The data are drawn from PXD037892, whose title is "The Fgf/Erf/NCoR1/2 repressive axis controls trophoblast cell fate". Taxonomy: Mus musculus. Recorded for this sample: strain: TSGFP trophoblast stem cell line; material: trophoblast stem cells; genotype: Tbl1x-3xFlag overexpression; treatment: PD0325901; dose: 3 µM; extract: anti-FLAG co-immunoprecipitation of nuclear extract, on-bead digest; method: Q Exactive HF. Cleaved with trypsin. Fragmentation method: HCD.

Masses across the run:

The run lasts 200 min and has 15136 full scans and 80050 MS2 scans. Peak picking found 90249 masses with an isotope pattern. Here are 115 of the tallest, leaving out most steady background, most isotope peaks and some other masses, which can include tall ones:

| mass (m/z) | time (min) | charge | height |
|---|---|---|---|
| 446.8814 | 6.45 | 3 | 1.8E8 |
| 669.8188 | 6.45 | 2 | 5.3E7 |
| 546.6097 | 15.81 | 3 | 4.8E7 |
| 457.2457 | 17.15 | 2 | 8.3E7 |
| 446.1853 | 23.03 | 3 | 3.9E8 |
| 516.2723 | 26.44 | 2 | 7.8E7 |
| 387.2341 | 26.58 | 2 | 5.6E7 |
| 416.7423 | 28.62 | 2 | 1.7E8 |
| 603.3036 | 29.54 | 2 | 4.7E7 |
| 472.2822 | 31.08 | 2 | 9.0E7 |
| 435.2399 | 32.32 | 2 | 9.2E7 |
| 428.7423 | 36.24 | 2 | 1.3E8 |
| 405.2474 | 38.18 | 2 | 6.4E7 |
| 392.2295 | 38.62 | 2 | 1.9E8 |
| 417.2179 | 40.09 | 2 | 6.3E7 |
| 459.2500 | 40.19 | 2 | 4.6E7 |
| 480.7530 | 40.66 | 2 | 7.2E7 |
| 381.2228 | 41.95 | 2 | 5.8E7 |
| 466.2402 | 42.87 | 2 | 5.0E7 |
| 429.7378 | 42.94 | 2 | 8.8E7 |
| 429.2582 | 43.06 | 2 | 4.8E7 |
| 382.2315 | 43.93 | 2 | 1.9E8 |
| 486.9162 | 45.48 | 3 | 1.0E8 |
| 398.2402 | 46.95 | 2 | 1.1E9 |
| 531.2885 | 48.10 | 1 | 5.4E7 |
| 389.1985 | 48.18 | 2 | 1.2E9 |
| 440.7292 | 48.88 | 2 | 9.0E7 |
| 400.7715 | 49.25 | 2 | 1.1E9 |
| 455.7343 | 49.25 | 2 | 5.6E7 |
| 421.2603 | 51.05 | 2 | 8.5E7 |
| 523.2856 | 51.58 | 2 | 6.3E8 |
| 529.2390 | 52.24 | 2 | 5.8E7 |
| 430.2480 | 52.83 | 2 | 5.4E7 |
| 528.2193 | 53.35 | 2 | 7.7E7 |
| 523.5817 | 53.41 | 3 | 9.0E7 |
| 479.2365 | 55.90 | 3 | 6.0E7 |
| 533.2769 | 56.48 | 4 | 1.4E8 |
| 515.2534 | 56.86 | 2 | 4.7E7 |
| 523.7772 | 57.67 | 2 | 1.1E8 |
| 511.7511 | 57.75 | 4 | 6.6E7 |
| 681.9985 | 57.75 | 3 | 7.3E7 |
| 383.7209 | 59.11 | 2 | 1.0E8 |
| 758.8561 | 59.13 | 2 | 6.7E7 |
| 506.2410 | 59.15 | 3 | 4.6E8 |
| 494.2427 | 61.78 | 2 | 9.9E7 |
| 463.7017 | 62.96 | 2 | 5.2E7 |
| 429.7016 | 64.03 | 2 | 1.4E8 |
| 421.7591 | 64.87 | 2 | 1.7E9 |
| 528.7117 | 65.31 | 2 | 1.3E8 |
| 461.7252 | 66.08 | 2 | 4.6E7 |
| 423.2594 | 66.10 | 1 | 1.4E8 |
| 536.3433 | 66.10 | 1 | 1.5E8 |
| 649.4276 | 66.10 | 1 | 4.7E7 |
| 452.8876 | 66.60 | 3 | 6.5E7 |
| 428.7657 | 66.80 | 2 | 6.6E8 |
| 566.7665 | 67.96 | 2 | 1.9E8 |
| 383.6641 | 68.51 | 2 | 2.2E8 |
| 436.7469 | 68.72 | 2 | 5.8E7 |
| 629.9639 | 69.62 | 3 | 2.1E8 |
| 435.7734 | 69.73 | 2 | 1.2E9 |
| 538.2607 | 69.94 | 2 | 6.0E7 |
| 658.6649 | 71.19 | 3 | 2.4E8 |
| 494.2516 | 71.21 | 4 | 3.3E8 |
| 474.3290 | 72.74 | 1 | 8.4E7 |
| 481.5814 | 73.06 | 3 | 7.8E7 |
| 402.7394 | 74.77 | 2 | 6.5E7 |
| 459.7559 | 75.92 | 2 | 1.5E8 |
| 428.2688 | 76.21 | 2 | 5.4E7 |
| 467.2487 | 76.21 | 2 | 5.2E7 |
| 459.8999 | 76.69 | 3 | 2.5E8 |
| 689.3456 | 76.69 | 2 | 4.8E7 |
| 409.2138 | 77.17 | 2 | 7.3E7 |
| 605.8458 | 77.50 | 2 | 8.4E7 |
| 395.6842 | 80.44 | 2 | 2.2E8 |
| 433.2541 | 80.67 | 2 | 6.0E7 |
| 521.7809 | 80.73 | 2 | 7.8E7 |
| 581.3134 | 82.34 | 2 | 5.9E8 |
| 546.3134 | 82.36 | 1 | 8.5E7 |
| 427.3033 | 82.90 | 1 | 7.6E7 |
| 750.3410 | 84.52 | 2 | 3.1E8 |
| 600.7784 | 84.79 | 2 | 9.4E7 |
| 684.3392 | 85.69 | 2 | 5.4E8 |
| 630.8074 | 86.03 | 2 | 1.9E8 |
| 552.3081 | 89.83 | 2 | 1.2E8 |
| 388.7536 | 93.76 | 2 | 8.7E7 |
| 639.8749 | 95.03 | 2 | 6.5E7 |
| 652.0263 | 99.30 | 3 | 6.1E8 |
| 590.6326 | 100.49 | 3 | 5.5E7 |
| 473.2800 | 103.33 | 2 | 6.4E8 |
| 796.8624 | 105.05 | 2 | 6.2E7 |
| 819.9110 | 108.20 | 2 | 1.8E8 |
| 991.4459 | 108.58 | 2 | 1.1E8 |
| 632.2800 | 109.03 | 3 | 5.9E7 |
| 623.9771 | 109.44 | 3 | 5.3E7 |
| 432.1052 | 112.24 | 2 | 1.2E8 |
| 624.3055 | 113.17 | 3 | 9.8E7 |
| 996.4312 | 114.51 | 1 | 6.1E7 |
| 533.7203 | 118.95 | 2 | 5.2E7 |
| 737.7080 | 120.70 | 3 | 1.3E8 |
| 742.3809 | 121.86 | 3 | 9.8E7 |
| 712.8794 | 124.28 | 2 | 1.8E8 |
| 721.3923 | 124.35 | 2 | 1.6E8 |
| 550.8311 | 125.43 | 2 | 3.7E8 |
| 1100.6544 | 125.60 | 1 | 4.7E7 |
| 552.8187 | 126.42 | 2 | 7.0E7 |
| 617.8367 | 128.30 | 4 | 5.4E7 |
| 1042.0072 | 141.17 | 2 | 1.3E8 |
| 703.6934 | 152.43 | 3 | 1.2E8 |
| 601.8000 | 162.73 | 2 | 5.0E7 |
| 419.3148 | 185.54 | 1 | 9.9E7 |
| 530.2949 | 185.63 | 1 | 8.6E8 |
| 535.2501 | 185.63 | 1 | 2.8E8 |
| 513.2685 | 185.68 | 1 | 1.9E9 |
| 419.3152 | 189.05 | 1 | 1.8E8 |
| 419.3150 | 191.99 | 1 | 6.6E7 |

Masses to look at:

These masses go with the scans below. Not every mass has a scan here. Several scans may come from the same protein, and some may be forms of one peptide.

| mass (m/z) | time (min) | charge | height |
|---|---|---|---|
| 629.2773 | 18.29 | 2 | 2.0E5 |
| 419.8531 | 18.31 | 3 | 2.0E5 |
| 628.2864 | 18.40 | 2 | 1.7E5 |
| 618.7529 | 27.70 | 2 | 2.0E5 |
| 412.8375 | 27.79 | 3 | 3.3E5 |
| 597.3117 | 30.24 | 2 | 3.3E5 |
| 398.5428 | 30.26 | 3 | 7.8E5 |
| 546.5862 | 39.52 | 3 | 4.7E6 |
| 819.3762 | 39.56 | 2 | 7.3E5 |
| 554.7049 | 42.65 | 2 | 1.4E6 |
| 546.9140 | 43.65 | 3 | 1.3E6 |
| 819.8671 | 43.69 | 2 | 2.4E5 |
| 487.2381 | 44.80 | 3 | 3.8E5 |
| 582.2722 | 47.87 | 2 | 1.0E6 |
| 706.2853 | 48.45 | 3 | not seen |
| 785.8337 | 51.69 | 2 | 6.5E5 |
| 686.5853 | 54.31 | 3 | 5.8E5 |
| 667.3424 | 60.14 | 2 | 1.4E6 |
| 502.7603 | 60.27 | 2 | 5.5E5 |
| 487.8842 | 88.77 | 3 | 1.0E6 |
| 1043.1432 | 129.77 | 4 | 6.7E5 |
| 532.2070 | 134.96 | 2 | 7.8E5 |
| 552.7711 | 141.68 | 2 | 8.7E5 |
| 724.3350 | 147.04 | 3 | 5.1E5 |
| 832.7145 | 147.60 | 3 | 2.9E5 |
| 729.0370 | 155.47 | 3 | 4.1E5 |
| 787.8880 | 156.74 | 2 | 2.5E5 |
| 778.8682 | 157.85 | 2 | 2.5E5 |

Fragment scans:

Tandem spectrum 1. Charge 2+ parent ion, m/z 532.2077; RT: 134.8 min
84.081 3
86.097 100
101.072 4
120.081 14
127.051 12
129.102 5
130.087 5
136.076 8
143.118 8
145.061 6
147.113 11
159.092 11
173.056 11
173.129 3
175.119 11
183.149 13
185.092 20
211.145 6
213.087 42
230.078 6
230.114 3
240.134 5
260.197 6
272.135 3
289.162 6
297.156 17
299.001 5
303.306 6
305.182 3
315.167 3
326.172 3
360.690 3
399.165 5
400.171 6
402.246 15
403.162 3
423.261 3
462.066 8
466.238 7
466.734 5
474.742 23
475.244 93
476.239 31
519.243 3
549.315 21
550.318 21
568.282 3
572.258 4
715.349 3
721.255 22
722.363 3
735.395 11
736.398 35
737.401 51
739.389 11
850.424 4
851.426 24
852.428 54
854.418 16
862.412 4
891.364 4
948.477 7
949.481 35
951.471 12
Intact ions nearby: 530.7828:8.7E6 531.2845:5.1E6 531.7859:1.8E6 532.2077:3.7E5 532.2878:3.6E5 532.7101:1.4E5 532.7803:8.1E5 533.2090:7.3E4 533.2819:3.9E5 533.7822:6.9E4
Assignment: GDGLC(+45.99)C(+45.99)YLK
P(correct): 99%
Source protein: 17S U2 SnRNP complex component HTATSF1 (Htatsf1, Q8BGC0)
Peak annotations: 84.081 [imm(K-17)], 86.097 [imm(L/I)], 129.102 [y1-18], 130.087 [y1-17], 136.076 [imm(Y)], 145.061 [a2], 147.113 [y1], 173.056 [b2], 230.078 [b3], 260.197 [y2], 423.261 [y3], 462.066 [int(C(+45.99)C(+45.99)Y)], 572.258 [y4], 721.255 [y5], 891.364 [y7]
Another precursor seems to contribute: IPDWFLNR, 2+, precursor 530.78. Ions: 175.119 [y1], 211.145 [b2], 289.162 [y2], 326.172 [b3], 402.246 [y3], 549.315 [y4], 735.395 [y5], 850.424 [y6]

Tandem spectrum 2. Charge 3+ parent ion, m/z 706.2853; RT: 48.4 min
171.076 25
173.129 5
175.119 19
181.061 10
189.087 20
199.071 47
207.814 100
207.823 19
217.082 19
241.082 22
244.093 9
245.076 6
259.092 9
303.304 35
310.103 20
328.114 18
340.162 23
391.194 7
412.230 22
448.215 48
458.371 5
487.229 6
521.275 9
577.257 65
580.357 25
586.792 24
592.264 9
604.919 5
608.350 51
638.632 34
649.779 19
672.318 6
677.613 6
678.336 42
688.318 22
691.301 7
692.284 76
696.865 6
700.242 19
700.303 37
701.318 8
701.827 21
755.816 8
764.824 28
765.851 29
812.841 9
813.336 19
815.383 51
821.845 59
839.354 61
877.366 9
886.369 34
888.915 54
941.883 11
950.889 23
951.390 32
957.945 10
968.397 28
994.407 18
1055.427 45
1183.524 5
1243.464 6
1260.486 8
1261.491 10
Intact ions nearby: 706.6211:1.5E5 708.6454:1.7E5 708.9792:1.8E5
Assignment: ESEENETDKSEFDEGSER
P(correct): 99%
Source protein: 17S U2 SnRNP complex component HTATSF1 (Htatsf1, Q8BGC0)
Peak annotations: 175.119 [y1], 189.087 [a2], 199.071 [b2-18], 217.082 [b2], 241.082 [int(EE-18)], 244.093 [int(EN)], 245.076 [int(DE)], 259.092 [int(EE)], 328.114 [b3-18], 391.194 [y3], 448.215 [y4], 577.257 [y5], 592.264 [y10^2], 649.779 [y11^2], 691.301 [y12-18^2], 692.284 [y6], 700.242 [b6-18], 700.303 [y12^2], 755.816 [y13-18^2], 764.824 [y13^2], 812.841 [y14-18^2], 813.336 [y14-17^2], 821.845 [y14^2], 839.354 [y7], 877.366 [y15-18^2], 886.369 [y15^2], 941.883 [y16-18^2], 950.889 [y16^2], 951.390 [y16^2 13C], 968.397 [y8], 994.407 [y17^2], 1055.427 [y9], 1183.524 [y10], 1260.486 [b11-18], 1261.491 [b11-18 13C]

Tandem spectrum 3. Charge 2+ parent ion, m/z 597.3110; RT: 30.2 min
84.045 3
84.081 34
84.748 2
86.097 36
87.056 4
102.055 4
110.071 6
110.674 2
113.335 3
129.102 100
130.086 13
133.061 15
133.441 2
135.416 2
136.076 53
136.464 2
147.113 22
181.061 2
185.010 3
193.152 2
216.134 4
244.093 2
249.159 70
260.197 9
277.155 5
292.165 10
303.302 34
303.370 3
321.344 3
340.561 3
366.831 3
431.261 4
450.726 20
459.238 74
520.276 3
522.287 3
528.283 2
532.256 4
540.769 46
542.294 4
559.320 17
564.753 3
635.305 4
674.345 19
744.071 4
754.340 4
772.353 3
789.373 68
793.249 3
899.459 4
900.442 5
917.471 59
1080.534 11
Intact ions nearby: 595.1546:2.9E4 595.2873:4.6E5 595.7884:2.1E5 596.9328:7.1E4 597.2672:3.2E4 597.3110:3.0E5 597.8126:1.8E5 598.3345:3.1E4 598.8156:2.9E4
Assignment: LYKDDQGNLK
P(correct): 99%
Source protein: 17S U2 SnRNP complex component HTATSF1 (Htatsf1, Q8BGC0)
Peak annotations: 84.045 [imm(Q-17)], 84.081 [imm(K-17)], 86.097 [imm(L/I)], 87.056 [imm(N)], 129.102 [y1-18], 130.086 [y1-17], 136.076 [imm(Y)], 147.113 [y1], 244.093 [int(DQ)], 249.159 [a2], 260.197 [y2], 277.155 [b2], 292.165 [int(YK)], 431.261 [y4], 450.726 [y8-17^2], 459.238 [y8^2], 520.276 [b4], 532.256 [y9-17^2], 540.769 [y9^2], 542.294 [y5-17], 559.320 [y5], 635.305 [b5], 674.345 [y6], 772.353 [y7-17], 789.373 [y7], 899.459 [y8-18], 900.442 [y8-17], 917.471 [y8], 1080.534 [y9]

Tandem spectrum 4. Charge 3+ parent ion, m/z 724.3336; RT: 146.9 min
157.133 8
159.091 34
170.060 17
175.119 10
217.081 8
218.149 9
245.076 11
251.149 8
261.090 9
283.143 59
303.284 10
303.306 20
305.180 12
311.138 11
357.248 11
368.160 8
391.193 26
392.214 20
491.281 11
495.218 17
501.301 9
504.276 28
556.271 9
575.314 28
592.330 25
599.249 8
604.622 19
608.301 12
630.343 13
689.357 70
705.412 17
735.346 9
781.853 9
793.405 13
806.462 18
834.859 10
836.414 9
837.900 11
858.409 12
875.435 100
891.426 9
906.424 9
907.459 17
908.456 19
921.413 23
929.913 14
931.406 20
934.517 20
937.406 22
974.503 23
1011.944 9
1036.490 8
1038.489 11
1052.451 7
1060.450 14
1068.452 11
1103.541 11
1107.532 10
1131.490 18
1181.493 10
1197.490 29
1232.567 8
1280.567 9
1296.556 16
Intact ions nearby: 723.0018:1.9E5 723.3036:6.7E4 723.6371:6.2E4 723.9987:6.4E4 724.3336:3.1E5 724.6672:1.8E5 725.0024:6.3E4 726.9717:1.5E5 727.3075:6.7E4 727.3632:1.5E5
Assignment: KAEQMFGEM(+15.99)EVWNAISER
P(correct): 90%
Runners-up: KAEQM(+15.99)FGEMEVWNAISER - 10%
Too few site-determining ions to place the modification firmly.
Source protein: Pre-mRNA-processing factor 40 homolog A (Prpf40a, Q9R1C7)
Peak annotations for the first candidate: 159.091 [imm(W)], 175.119 [y1], 217.081 [int(SE)], 391.193 [y3], 504.276 [y4], 575.314 [y5], 599.249 [b10^2], 689.357 [y6], 735.346 [b6], 858.409 [y7-17], 875.435 [y7], 921.413 [b8], 974.503 [y8], 1068.452 [b9], 1103.541 [y9], 1197.490 [b10], 1232.567 [y10-18], 1296.556 [b11]

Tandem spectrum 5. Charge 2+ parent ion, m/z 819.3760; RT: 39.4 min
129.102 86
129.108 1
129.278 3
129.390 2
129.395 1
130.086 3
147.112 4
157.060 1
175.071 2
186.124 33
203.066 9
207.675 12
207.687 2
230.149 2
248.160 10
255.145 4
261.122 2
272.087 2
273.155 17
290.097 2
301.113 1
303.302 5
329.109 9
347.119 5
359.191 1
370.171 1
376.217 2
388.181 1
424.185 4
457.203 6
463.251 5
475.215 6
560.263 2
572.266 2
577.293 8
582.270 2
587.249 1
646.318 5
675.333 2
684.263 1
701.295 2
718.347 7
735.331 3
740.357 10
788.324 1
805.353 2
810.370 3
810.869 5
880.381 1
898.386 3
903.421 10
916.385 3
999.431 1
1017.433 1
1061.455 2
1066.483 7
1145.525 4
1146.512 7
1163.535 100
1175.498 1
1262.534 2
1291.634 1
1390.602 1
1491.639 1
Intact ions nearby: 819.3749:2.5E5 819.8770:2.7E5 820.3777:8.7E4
Assignment: SDSGKPYYYNSQTK
P(correct): 99%
Source protein: Pre-mRNA-processing factor 40 homolog A (Prpf40a, Q9R1C7)
Peak annotations: 129.102 [y1-18], 130.086 [y1-17], 147.112 [y1], 175.071 [a2], 186.124 [int(GK)], 203.066 [b2], 230.149 [y2-18], 248.160 [y2], 255.145 [int(SGK-18)], 261.122 [int(PY)], 272.087 [b3-18], 273.155 [int(SGK)], 290.097 [b3], 329.109 [b4-18], 347.119 [b4], 359.191 [y3-17], 376.217 [y3], 388.181 [int(DSGK)], 424.185 [int(PYY)], 457.203 [b5-18], 463.251 [y4], 475.215 [b5], 560.263 [y5-17], 572.266 [b6], 577.293 [y5], 582.270 [y9^2], 587.249 [int(PYYY)], 646.318 [y10^2], 701.295 [int(PYYYN)], 718.347 [y12^2], 735.331 [b7], 740.357 [y6], 788.324 [int(PYYYNS)], 810.370 [p-18^2], 810.869 [p-17^2], 880.381 [b8-18], 898.386 [b8], 903.421 [y7], 1061.455 [b9], 1066.483 [y8], 1145.525 [y9-18], 1146.512 [y9-17], 1163.535 [y9], 1175.498 [b10], 1262.534 [b11], 1291.634 [y10], 1390.602 [b12], 1491.639 [b13]

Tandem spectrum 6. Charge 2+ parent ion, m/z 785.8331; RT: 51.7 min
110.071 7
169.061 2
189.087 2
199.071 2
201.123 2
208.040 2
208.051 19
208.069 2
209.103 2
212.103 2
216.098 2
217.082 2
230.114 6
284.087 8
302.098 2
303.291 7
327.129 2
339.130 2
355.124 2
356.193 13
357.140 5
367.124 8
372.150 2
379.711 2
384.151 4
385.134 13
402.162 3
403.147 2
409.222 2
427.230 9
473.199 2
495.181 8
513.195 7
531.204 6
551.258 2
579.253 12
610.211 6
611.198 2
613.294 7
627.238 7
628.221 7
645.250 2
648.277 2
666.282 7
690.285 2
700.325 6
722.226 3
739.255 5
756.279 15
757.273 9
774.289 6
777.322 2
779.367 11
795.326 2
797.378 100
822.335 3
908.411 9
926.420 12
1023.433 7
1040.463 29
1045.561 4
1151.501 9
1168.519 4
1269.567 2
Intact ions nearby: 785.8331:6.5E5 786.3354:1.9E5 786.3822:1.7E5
Assignment: EGDTQNEPSGEAHSL
P(correct): 99%
Source protein: 17S U2 SnRNP complex component HTATSF1 (Htatsf1, Q8BGC0)
Peak annotations: 110.071 [imm(H)], 169.061 [b2-18], 189.087 [int(DT-28)], 199.071 [int(DT-18)], 201.123 [y2-18], 209.103 [int(AH)], 212.103 [int(TQ-18)], 217.082 [int(DT)], 230.114 [int(TQ)], 284.087 [b3-18], 302.098 [b3], 356.193 [y3], 372.150 [int(QNE)], 385.134 [b4-18], 402.162 [int(GDTQ)], 403.147 [b4], 409.222 [y4-18], 427.230 [y4], 473.199 [int(TQNE)], 513.195 [b5-18], 531.204 [b5], 579.253 [int(PSGEAH)], 613.294 [y6], 627.238 [b6-18], 628.221 [b6-17], 645.250 [b6], 700.325 [y7], 756.279 [b7-18], 774.289 [b7], 777.322 [p-17^2], 779.367 [y8-18], 797.378 [y8], 908.411 [y9-18], 926.420 [y9], 1023.433 [y10-17], 1040.463 [y10], 1151.501 [y11-17], 1168.519 [y11], 1269.567 [y12]

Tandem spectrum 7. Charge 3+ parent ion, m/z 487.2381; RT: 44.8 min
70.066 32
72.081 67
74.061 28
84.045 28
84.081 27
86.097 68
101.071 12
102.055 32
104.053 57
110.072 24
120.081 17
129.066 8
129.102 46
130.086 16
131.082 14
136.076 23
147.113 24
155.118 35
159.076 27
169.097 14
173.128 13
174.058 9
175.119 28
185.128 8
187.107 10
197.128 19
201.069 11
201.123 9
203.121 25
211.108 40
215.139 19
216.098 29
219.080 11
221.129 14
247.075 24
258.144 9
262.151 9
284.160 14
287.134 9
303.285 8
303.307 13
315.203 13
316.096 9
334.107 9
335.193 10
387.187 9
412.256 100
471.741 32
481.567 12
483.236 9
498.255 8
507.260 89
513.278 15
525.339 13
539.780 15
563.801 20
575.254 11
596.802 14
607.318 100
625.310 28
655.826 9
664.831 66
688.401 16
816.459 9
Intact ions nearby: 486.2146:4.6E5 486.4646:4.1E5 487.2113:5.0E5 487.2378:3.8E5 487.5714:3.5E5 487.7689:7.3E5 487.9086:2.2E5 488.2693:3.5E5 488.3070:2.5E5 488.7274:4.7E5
Assignment: MDSIAGSERPGPSR
P(correct): 99%
Source protein: 17S U2 SnRNP complex component HTATSF1 (Htatsf1, Q8BGC0)
Peak annotations: 70.066 [imm(P)], 84.045 [imm(E-18)], 86.097 [imm(L/I)], 101.071 [int(AG-28)], 102.055 [imm(E)], 104.053 [imm(M)], 129.066 [int(AG)], 173.128 [int(SI-28)], 175.119 [y1], 185.128 [int(IA)], 201.123 [int(SI)], 219.080 [a2], 247.075 [b2], 262.151 [y2], 316.096 [b3-18], 334.107 [b3], 335.193 [y6^2], 387.187 [int(DSIA)], 471.741 [y9^2], 498.255 [y10-18^2], 507.260 [y10^2], 513.278 [y5], 563.801 [y11^2], 575.254 [b6], 607.318 [y12^2], 655.826 [y13-18^2], 664.831 [y13^2]
Another precursor seems to contribute: TGGAYIPPAK, 2+, precursor 487.77. Ions: 147.113 [y1], 159.076 [b2], 216.098 [b3], 287.134 [b4], 315.203 [y3], 412.256 [y4], 525.339 [y5], 688.401 [y6], 816.459 [y8]

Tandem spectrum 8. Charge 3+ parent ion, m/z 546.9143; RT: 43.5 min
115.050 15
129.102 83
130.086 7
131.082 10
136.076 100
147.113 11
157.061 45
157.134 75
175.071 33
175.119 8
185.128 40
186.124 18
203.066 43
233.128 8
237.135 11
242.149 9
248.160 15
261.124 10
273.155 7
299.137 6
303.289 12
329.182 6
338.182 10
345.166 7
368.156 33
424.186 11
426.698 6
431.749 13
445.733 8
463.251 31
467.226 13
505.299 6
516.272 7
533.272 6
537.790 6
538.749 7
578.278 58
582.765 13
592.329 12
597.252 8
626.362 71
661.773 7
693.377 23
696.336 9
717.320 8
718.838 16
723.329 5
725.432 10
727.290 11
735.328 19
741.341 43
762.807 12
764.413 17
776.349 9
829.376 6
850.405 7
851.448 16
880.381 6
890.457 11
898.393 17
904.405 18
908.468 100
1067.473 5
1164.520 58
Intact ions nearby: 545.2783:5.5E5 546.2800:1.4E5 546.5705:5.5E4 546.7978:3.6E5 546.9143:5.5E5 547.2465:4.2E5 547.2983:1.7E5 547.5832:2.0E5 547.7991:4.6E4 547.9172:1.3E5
Relative to scan 5, the neutral mass is about 0.98 Da heavier. The peaks in common include scan 5's b2, b7, b8, y1, y2 and y4. Shifted by that mass: scan 5's y5 to 578.278, y6 to 741.341, y7 to 904.405, y8 to 1067.473, y9 to 1164.520.
Assignment: SDSGKPYYYN(+0.98)SQTK
P(correct): 98%
Source protein: Pre-mRNA-processing factor 40 homolog A (Prpf40a, Q9R1C7)
Peak annotations: 129.102 [y1-18], 130.086 [y1-17], 136.076 [imm(Y)], 147.113 [y1], 175.071 [a2], 203.066 [b2], 248.160 [y2], 273.155 [int(SGK)], 424.186 [int(PYY)], 463.251 [y4], 578.278 [y5], 582.765 [y9^2], 717.320 [b7-18], 718.838 [y12^2], 723.329 [y6-18], 735.328 [b7], 741.341 [y6], 776.349 [y13^2], 880.381 [b8-18], 898.393 [b8], 904.405 [y7], 1067.473 [y8], 1164.520 [y9]

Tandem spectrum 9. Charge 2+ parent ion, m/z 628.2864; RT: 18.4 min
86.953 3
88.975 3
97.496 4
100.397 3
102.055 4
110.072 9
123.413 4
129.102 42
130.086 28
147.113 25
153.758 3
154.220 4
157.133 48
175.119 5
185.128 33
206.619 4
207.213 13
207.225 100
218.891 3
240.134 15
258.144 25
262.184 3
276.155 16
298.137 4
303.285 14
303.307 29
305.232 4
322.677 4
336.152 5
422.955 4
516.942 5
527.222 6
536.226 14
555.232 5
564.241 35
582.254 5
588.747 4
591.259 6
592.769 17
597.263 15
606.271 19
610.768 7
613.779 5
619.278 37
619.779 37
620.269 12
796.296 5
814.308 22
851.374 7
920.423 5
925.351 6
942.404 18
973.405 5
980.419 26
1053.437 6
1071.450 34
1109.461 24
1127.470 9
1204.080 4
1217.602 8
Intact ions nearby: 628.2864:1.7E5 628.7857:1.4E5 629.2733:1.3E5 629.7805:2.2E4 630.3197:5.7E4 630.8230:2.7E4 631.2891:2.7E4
Assignment: ALEKEEEEEK with a sodium ion in place of a proton (+21.982 Da) (unlocalised)
P(correct): 90%
Source protein: Pre-mRNA-processing factor 40 homolog A (Prpf40a, Q9R1C7)
Peak annotations: 102.055 [imm(E)], 129.102 [y1-18], 130.086 [y1-17], 147.113 [y1], 157.133 [a2], 185.128 [b2], 258.144 [y2-18], 276.155 [y2], 527.222 [y8-18^2], 536.226 [y8^2], 555.232 [b9^2], 592.769 [y9^2], 619.278 [p-18^2], 619.779 [p-17^2], 796.296 [y6-18], 814.308 [y6], 851.374 [b7], 942.404 [y7], 980.419 [b8], 1053.437 [y8-18], 1071.450 [y8], 1109.461 [b9]

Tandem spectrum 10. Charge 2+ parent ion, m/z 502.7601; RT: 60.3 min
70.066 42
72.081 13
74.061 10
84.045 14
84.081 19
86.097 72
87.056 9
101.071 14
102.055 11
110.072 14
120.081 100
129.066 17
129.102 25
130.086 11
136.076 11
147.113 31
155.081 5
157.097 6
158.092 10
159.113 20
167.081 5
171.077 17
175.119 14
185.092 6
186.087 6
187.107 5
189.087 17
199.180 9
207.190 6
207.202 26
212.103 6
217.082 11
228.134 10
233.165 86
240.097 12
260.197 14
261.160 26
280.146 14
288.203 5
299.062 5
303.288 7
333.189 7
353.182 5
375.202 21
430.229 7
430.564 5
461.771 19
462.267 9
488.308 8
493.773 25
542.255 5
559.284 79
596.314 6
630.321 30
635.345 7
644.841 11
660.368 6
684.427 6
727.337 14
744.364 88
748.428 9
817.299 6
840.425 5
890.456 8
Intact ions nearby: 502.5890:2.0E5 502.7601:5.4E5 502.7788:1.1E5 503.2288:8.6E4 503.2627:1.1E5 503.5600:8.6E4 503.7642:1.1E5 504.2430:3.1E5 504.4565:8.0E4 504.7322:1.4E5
Assignment: FLNAPEASR
P(correct): 99%
Source protein: 17S U2 SnRNP complex component HTATSF1 (Htatsf1, Q8BGC0)
Peak annotations: 70.066 [imm(P)], 84.045 [imm(E-18)], 86.097 [imm(L/I)], 87.056 [imm(N)], 102.055 [imm(E)], 120.081 [imm(F)], 158.092 [y1-17], 175.119 [y1], 186.087 [int(NA)], 228.134 [int(LN)], 233.165 [a2], 261.160 [b2], 280.146 [y5^2], 333.189 [y3], 375.202 [b3], 542.255 [y5-17], 559.284 [y5], 630.321 [y6], 727.337 [y7-17], 744.364 [y7], 840.425 [y8-17]

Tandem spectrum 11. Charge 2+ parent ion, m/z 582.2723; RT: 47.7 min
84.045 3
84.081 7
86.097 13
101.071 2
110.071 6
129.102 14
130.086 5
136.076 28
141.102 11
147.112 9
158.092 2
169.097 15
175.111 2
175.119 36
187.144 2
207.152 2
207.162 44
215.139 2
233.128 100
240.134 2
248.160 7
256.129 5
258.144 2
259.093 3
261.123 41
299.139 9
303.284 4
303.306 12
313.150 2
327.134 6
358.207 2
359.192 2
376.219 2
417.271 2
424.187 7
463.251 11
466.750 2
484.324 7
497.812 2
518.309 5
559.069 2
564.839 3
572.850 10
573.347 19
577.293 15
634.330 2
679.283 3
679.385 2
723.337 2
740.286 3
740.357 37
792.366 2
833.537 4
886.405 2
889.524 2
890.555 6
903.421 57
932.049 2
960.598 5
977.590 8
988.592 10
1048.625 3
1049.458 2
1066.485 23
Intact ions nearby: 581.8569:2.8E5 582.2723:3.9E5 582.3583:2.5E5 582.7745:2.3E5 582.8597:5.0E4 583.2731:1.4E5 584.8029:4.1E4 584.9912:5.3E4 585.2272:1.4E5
Compared with scan 5, this peptide measures about 474.21 Da lighter. The peaks in common include scan 5's y1, y2, y3, y4, y5, y6, y7 and y8. Shifted by that mass: that scan's b7 to 261.123 (b2 here), b8 to 424.187 (b3 here).
Assignment: PYYYNSQTK
P(correct): 99%
Source protein: Pre-mRNA-processing factor 40 homolog A (Prpf40a, Q9R1C7)
Peak annotations: 84.045 [imm(Q-17)], 84.081 [imm(K-17)], 101.071 [imm(Q)], 129.102 [y1-18], 130.086 [y1-17], 136.076 [imm(Y)], 147.112 [y1], 233.128 [a2], 248.160 [y2], 261.123 [b2], 299.139 [int(YY-28)], 327.134 [int(YY)], 358.207 [y3-18], 359.192 [y3-17], 376.219 [y3], 424.187 [b3], 463.251 [y4], 577.293 [y5], 723.337 [y6-17], 740.357 [y6], 903.421 [y7], 1049.458 [y8-17], 1066.485 [y8]

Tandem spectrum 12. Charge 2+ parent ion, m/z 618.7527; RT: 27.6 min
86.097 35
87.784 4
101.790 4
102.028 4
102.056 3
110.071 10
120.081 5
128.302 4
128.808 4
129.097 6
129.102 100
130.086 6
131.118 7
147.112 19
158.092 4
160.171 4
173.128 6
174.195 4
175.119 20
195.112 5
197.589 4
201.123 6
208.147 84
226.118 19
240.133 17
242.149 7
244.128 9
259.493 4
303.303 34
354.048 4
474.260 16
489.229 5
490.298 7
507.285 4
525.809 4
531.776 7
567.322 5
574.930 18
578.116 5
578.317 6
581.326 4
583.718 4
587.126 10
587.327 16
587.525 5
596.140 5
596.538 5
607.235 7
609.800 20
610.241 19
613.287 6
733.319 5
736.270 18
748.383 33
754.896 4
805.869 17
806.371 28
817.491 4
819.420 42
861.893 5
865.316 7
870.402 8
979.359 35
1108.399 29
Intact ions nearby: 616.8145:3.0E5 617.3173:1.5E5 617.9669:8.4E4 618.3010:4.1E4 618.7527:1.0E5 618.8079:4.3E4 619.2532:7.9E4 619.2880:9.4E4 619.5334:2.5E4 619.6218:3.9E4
Assignment: KENEEGC(+45.99)PER
P(correct): 99%
Source protein: 17S U2 SnRNP complex component HTATSF1 (Htatsf1, Q8BGC0)
Peak annotations: 102.056 [imm(E)], 158.092 [y1-17], 175.119 [y1], 240.133 [b2-18], 607.235 [y5], 610.241 [p-17^2], 736.270 [y6], 865.316 [y7], 979.359 [y8], 1108.399 [y9]

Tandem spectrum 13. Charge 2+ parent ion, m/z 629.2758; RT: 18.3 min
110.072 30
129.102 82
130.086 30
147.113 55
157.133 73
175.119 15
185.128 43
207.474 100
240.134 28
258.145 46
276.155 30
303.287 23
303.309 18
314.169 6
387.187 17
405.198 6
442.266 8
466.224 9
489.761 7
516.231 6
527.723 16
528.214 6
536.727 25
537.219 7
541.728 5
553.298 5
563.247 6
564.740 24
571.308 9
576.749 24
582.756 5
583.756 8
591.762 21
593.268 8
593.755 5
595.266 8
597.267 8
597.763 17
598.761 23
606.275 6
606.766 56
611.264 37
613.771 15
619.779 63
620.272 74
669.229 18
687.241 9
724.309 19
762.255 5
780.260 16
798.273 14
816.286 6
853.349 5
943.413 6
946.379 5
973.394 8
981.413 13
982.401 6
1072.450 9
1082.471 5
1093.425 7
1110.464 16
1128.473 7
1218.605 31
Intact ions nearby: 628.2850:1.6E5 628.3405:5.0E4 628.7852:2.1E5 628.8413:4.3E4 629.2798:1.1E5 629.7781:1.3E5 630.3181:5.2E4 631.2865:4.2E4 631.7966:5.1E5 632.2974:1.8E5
Relative to scan 9, the neutral mass is about 1.98 Da heavier. The peaks in common include scan 9's b2, y1 and y2. Moved by the same mass, divided by the ion's charge: scan 9's b7 to 853.349, b8 to 982.401, y6 to 816.286, y8^2 to 537.219, y9^2 to 593.755.
Assignment: ALEKEEEEEK with an aluminium ion in place of three protons (+23.958 Da); the site is not settled
P(correct): 90%
Source protein: Pre-mRNA-processing factor 40 homolog A (Prpf40a, Q9R1C7)
Peak annotations: 129.102 [y1-18], 130.086 [y1-17], 147.113 [y1], 157.133 [a2], 185.128 [b2], 258.145 [y2-18], 276.155 [y2], 314.169 [b3], 387.187 [y3-18], 405.198 [y3], 442.266 [b4], 516.231 [y4-18], 528.214 [y8-18^2], 537.219 [y8^2], 553.298 [b5-18], 571.308 [b5], 593.755 [y9^2], 620.272 [p-18^2], 669.229 [y5-18], 687.241 [y5], 724.309 [b6], 798.273 [y6-18], 816.286 [y6], 853.349 [b7], 982.401 [b8], 1093.425 [b9-18]

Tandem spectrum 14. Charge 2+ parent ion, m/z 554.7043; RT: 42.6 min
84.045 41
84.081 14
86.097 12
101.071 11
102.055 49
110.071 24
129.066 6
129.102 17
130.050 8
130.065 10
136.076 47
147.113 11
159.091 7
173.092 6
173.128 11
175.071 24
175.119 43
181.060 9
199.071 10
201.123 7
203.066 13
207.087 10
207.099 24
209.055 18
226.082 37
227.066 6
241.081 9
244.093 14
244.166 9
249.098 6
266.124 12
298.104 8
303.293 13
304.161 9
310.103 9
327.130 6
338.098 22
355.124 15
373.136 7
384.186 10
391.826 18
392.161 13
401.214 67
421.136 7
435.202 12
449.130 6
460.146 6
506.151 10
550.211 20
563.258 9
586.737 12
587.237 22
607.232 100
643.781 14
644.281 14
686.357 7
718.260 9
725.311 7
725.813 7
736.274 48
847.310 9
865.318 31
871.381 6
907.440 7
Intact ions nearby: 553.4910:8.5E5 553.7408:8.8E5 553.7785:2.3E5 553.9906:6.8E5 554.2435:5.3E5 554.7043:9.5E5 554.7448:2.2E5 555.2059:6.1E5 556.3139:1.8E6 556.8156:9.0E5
Compared with scan 12, the neutral mass is about 128.10 Da lighter. Shared peaks include scan 12's y1, y5, y6 and y7.
Assignment: ENEEGC(+45.99)PER
P(correct): 99%
Source protein: 17S U2 SnRNP complex component HTATSF1 (Htatsf1, Q8BGC0)
Peak annotations: 84.045 [imm(E-18)], 102.055 [a1], 175.119 [y1], 226.082 [b2-18], 227.066 [b2-17], 244.093 [b2], 304.161 [y2], 355.124 [b3-18], 373.136 [b3], 384.186 [y3-17], 401.214 [y3], 550.211 [y4], 607.232 [y5], 718.260 [y6-18], 736.274 [y6], 847.310 [y7-18], 865.318 [y7]

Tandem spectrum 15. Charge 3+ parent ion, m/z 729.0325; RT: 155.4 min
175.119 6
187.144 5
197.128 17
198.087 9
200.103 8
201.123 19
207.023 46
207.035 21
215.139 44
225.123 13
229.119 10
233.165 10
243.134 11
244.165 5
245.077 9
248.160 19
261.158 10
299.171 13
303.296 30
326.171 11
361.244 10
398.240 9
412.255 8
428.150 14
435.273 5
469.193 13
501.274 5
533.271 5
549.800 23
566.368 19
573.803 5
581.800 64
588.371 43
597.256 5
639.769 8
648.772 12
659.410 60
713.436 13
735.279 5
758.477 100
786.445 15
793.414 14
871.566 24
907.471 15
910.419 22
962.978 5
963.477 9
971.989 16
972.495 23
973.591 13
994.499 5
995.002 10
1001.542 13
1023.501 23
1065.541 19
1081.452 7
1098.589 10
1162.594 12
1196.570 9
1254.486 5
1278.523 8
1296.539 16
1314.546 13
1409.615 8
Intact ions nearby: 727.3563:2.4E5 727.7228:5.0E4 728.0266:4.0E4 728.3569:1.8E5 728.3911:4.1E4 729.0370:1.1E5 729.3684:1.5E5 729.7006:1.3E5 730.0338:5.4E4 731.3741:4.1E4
Assignment: ELEDLEGYQNTIVAGGLITK, carrying a sodium ion in place of a proton (+21.982 Da) at an undetermined site
P(correct): 40%
Source protein: Pre-mRNA-processing factor 40 homolog A (Prpf40a, Q9R1C7), if the peptide is right
Peak annotations: 201.123 [int(DL-28)], 215.139 [a2], 225.123 [b2-18], 229.119 [int(DL)], 243.134 [b2], 245.077 [int(ED)], 248.160 [y2], 299.171 [int(AGGL)], 361.244 [y3], 469.193 [b4-18], 588.371 [y6], 659.410 [y7], 758.477 [y8], 793.414 [y15^2], 871.566 [y9], 907.471 [y17^2], 962.978 [y18-18^2], 963.477 [y18-17^2], 971.989 [y18^2], 972.495 [y18^2 13C], 1081.452 [b9-18], 1296.539 [b11-18], 1314.546 [b11], 1409.615 [b12-18]

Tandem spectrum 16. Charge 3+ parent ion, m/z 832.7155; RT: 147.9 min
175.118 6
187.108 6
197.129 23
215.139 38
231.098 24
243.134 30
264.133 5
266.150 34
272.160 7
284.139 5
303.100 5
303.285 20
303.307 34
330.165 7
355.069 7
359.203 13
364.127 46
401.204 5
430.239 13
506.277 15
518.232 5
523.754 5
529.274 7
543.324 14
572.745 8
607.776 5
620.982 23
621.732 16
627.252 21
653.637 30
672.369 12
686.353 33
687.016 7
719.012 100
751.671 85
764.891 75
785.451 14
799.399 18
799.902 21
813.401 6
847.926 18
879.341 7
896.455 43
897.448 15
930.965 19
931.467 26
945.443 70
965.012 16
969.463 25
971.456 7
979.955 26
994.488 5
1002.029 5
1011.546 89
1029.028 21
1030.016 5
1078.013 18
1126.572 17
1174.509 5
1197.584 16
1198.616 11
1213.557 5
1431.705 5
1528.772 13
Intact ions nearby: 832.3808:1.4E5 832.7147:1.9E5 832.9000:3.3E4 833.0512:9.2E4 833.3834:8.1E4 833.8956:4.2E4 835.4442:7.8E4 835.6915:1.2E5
Assignment: unassigned

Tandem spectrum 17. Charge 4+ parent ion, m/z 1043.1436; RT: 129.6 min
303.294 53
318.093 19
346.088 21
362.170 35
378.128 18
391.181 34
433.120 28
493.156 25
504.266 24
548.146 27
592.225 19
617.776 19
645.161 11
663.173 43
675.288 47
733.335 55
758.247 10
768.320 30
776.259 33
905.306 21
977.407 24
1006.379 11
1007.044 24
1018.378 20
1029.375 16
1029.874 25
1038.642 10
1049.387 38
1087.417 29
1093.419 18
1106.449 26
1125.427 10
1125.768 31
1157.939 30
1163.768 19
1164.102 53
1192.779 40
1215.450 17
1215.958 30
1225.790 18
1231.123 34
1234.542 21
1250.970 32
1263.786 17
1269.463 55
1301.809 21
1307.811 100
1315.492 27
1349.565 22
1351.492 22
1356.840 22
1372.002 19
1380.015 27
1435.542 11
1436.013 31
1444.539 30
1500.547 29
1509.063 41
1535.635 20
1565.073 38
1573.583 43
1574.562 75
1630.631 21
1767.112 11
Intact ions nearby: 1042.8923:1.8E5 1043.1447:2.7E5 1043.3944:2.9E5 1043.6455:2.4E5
Assignment: VFDDDSDDIEEEEEADEKEC(+45.99)EDADDKEEDNDIDEK with an M+2 precursor
P(correct): 99%
Source protein: 17S U2 SnRNP complex component HTATSF1 (Htatsf1, Q8BGC0)
Peak annotations: 318.093 [int(DDS)], 346.088 [int(DDD)], 362.170 [b3], 378.128 [int(FDD)], 391.181 [y3], 433.120 [int(DDDS)], 493.156 [int(FDDD)], 504.266 [y4], 592.225 [b5], 617.776 [y10^2], 675.288 [y11^2], 733.335 [y6], 768.320 [y13^2], 977.407 [y8], 1006.379 [y25^3], 1029.375 [y17^2], 1029.874 [y17^2 13C], 1049.387 [y26^3], 1093.419 [y18^2], 1106.449 [y9], 1125.427 [y28^3], 1125.768 [y28^3 13C], 1157.939 [y19^2], 1163.768 [y29^3], 1164.102 [y29^3 13C], 1192.779 [y30^3], 1215.450 [y20^2], 1215.958 [y20^2 13C], 1231.123 [y31^3], 1234.542 [y10], 1250.970 [y21^2], 1269.463 [y32^3], 1307.811 [y33^3], 1315.492 [y22^2], 1349.565 [y11], 1356.840 [y34^3], 1380.015 [y23^2], 1435.542 [y24-18^2], 1436.013 [y24-17^2], 1444.539 [y24^2], 1500.547 [y25-17^2], 1509.063 [y25^2], 1535.635 [y13], 1565.073 [y26-17^2], 1573.583 [y26^2]

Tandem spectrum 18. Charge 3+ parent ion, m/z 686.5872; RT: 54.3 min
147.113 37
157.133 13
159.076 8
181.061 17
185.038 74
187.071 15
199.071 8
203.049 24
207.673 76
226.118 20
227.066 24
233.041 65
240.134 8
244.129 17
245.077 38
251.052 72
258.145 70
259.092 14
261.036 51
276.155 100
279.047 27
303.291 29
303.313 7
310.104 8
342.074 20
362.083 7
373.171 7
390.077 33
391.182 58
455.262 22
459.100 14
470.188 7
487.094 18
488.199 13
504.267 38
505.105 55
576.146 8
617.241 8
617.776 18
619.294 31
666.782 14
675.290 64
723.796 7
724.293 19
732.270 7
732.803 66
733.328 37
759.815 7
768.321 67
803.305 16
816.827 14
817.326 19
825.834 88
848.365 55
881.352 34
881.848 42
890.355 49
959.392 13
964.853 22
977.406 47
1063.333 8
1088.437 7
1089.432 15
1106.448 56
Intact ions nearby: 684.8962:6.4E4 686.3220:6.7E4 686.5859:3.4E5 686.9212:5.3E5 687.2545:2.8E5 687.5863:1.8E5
Assignment: EC(+45.99)EDADDKEEDNDIDEK
P(correct): 99%
Source protein: 17S U2 SnRNP complex component HTATSF1 (Htatsf1, Q8BGC0)
Peak annotations: 147.113 [y1], 159.076 [int(DA-28)], 187.071 [int(DA)], 227.066 [int(ED-18)], 244.129 [int(DK)], 245.077 [int(ED)], 251.052 [a2], 258.145 [y2-18], 259.092 [int(EE)], 261.036 [b2-18], 276.155 [y2], 279.047 [b2], 373.171 [y3-18], 390.077 [b3-18], 391.182 [y3], 488.199 [int(DDKE)], 504.267 [y4], 505.105 [b4-18], 576.146 [b5-18], 617.776 [y10^2], 619.294 [y5], 666.782 [y11-17^2], 675.290 [y11^2], 723.796 [y12-18^2], 724.293 [y12-17^2], 732.803 [y12^2], 759.815 [y13-17^2], 768.321 [y13^2], 816.827 [y14-18^2], 817.326 [y14-17^2], 825.834 [y14^2], 848.365 [y7], 881.352 [y15-18^2], 881.848 [y15-17^2], 890.355 [y15^2], 959.392 [y8-18], 964.853 [y16^2], 977.406 [y8], 1063.333 [b9-18], 1088.437 [y9-18], 1089.432 [y9-17], 1106.448 [y9]

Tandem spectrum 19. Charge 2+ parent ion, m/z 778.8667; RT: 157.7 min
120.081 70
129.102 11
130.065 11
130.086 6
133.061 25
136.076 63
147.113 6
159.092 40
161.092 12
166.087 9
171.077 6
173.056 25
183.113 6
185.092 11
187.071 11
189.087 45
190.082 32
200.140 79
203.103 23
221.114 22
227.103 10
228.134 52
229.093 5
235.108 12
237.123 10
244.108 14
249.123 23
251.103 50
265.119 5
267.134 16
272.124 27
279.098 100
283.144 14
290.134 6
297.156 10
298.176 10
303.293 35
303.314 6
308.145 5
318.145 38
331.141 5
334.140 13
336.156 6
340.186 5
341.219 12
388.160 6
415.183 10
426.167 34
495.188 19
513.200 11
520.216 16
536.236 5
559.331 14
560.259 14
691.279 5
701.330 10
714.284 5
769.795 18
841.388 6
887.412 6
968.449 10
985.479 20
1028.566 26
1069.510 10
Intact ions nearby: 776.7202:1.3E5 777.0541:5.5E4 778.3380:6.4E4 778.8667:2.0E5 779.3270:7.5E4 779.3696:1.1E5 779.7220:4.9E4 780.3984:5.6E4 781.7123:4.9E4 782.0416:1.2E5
Assignment: NILDNMANVTYSTT
P(correct): 90%
Source protein: Pre-mRNA-processing factor 40 homolog A (Prpf40a, Q9R1C7)
Peak annotations: 136.076 [imm(Y)], 200.140 [a2], 203.103 [y2-18], 221.114 [y2], 228.134 [b2], 290.134 [y3-18], 308.145 [y3], 341.219 [b3], 701.330 [b6], 968.449 [b9-17], 985.479 [b9], 1069.510 [b10-17]

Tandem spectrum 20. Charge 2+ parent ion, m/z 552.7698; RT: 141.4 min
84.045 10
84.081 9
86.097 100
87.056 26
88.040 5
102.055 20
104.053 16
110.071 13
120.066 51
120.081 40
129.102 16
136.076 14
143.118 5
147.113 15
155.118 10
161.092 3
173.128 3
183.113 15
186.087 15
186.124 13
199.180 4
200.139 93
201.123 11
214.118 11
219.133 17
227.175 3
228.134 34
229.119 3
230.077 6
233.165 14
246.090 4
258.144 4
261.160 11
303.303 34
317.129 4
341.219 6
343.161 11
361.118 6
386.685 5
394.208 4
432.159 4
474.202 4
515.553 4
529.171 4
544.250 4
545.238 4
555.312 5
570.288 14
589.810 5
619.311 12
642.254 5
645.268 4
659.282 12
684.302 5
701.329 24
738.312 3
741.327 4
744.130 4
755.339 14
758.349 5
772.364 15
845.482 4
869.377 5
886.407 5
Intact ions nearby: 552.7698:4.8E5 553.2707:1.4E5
Against scan 19, this peptide measures about 452.19 Da lighter. Recurring here: that scan's b2, b3 and b6.
Assignment: NILDNMANVT
P(correct): 99%
Source protein: Pre-mRNA-processing factor 40 homolog A (Prpf40a, Q9R1C7)
Peak annotations: 86.097 [imm(L/I)], 87.056 [a1], 88.040 [imm(D)], 102.055 [y1-18], 104.053 [imm(M)], 120.066 [y1], 186.087 [int(AN)], 186.124 [int(NV-28)], 199.180 [int(IL-28)], 200.139 [a2], 201.123 [y2-18], 214.118 [int(NV)], 219.133 [y2], 227.175 [int(IL)], 228.134 [b2], 229.119 [int(LD)], 230.077 [int(DN)], 246.090 [int(NM)], 317.129 [int(NMA)], 341.219 [b3], 343.161 [int(LDN)], 361.118 [int(DNM)], 474.202 [int(LDNM)], 570.288 [b5], 684.302 [b6-17], 701.329 [b6], 755.339 [b7-17], 772.364 [b7], 869.377 [b8-17], 886.407 [b8]

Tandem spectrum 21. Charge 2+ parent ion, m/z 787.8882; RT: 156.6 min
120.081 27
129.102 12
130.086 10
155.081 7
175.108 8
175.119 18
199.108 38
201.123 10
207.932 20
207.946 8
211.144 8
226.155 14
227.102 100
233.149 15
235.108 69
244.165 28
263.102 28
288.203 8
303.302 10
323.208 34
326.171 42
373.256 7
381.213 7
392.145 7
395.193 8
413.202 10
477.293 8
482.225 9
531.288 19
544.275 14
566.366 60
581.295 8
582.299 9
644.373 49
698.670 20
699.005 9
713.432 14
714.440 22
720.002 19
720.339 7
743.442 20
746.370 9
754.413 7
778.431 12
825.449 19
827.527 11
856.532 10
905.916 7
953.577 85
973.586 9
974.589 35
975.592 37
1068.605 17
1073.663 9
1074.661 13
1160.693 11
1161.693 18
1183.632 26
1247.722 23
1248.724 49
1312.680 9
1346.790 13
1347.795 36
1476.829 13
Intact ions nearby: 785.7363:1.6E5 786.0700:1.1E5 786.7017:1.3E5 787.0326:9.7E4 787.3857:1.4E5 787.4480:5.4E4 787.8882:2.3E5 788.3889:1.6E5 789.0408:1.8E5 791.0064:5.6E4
Assignment: DFEDDPLVLNEIR
P(correct): 99%
Source protein: 17S U2 SnRNP complex component HTATSF1 (Htatsf1, Q8BGC0)
Peak annotations: 120.081 [imm(F)], 175.119 [y1], 235.108 [a2], 263.102 [b2], 288.203 [y2], 326.171 [int(DPL)], 392.145 [b3], 477.293 [y8^2], 531.288 [y4], 644.373 [y5], 743.442 [y6], 856.532 [y7], 953.577 [y8], 1068.605 [y9], 1183.632 [y10], 1312.680 [y11]

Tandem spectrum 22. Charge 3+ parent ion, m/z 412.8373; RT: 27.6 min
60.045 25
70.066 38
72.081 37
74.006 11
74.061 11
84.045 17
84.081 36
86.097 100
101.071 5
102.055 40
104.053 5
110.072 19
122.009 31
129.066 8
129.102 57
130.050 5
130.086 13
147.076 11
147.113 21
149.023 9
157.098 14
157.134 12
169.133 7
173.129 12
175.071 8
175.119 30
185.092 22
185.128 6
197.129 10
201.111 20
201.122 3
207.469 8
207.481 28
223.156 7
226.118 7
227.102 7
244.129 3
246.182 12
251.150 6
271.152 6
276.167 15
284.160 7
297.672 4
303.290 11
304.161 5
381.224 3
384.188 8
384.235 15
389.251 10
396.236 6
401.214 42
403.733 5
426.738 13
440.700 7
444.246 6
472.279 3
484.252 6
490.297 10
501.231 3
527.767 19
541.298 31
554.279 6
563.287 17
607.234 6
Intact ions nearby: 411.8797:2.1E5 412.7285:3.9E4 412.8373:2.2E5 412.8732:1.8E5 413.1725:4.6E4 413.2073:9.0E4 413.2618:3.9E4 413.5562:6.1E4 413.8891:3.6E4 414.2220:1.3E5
Relative to scan 14, the neutral mass is about 128.10 Da heavier. Shared peaks include that scan's y1, y2, y3 and y5. Moved by the same mass: that scan's b3 to 501.231 (b4 here).
Assignment: KENEEGC(+45.99)PER
P(correct): 98%
Source protein: 17S U2 SnRNP complex component HTATSF1 (Htatsf1, Q8BGC0)
Peak annotations: 70.066 [imm(P)], 84.045 [imm(E-18)], 84.081 [imm(K-17)], 102.055 [imm(E)], 175.119 [y1], 201.111 [y3^2], 304.161 [y2], 384.188 [y3-17], 401.214 [y3], 501.231 [b4], 607.234 [y5]

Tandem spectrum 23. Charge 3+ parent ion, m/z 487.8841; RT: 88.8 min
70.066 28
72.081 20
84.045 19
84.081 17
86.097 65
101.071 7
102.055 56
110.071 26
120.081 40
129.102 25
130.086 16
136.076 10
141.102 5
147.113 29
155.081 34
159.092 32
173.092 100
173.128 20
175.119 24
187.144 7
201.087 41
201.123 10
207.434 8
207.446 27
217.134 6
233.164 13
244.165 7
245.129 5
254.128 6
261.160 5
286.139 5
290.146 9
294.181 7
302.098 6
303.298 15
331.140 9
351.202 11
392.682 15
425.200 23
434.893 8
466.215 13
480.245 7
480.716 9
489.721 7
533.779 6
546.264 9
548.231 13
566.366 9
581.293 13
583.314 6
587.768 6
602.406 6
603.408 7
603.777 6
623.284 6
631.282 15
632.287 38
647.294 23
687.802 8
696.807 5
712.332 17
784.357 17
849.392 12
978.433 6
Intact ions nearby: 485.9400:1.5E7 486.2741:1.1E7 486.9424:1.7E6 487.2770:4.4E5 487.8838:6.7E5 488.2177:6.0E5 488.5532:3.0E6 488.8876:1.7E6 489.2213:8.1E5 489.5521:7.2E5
Assignment: AESGWFHVEEDR
P(correct): 99%
Source protein: 17S U2 SnRNP complex component HTATSF1 (Htatsf1, Q8BGC0)
Peak annotations: 72.081 [imm(V)], 84.045 [imm(E-18)], 102.055 [imm(E)], 110.071 [imm(H)], 120.081 [imm(F)], 159.092 [imm(W)], 173.092 [a2], 175.119 [y1], 201.087 [b2], 290.146 [y2], 331.140 [int(SGW)], 392.682 [y6^2], 466.215 [y7^2], 548.231 [y4], 587.768 [y9^2], 631.282 [y10^2], 647.294 [y5], 784.357 [y6]

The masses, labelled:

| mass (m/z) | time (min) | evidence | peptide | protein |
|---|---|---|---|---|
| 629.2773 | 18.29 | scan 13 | ALEKEEEEEK with an aluminium ion in place of three protons (+23.958 Da) (unlocalised) | Prpf40a |
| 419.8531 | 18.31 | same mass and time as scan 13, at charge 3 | ALEKEEEEEK with an aluminium ion in place of three protons (+23.958 Da); the site is not settled | Prpf40a |
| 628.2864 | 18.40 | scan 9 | ALEKEEEEEK, carrying a sodium ion in place of a proton (+21.982 Da) at an undetermined site | Prpf40a |
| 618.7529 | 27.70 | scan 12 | KENEEGC(+45.99)PER | Htatsf1 |
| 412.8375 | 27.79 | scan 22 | KENEEGC(+45.99)PER | Htatsf1 |
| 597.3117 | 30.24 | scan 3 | LYKDDQGNLK | Htatsf1 |
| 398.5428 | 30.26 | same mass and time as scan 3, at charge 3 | LYKDDQGNLK | Htatsf1 |
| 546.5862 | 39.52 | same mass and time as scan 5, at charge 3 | SDSGKPYYYNSQTK | Prpf40a |
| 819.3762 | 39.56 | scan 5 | SDSGKPYYYNSQTK | Prpf40a |
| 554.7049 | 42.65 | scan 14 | ENEEGC(+45.99)PER | Htatsf1 |
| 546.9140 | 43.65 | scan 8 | SDSGKPYYYN(+0.98)SQTK | Prpf40a |
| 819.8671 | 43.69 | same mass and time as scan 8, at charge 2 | SDSGKPYYYN(+0.98)SQTK | Prpf40a |
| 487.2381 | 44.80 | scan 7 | MDSIAGSERPGPSR | Htatsf1 |
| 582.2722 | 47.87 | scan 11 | PYYYNSQTK | Prpf40a |
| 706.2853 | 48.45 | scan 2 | ESEENETDKSEFDEGSER | Htatsf1 |
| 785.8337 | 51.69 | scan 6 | EGDTQNEPSGEAHSL | Htatsf1 |
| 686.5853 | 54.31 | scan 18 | EC(+45.99)EDADDKEEDNDIDEK | Htatsf1 |
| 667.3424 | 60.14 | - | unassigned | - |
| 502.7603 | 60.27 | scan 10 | FLNAPEASR | Htatsf1 |
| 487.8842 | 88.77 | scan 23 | AESGWFHVEEDR | Htatsf1 |
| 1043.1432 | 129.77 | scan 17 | VFDDDSDDIEEEEEADEKEC(+45.99)EDADDKEEDNDIDEK with an M+2 precursor | Htatsf1 |
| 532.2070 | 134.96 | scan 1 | GDGLC(+45.99)C(+45.99)YLK | Htatsf1 |
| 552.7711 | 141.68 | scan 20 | NILDNMANVT | Prpf40a |
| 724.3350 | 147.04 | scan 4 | KAEQMFGEM(+15.99)EVWNAISER (site uncertain) | Prpf40a |
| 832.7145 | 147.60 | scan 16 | unassigned | - |
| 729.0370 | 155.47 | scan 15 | ELEDLEGYQNTIVAGGLITK with a sodium ion in place of a proton (+21.982 Da) (unlocalised) (only a guess) | Prpf40a, if the peptide is right |
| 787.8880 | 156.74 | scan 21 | DFEDDPLVLNEIR | Htatsf1 |
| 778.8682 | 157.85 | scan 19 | NILDNMANVTYSTT | Prpf40a |

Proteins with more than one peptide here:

- Scans 1, 2, 3, 6, 7, 10, 12, 14, 17, 18, 21, 22 and 23: 12 peptides of 17S U2 SnRNP complex component HTATSF1 (Htatsf1, Q8BGC0). These scans cover residues 28-42, 121-132, 173-191, 277-289, 373-381, 386-399, 471-480, 589-606 and 640-674 of its 757 residues.
- Scans 4, 5, 8, 9, 11, 13, 19 and 20: 6 peptides of Pre-mRNA-processing factor 40 homolog A (Prpf40a, Q9R1C7). These scans cover residues 192-205, 481-498, 532-545 and 583-592 of its 953 residues. Scan 15 may belong here too.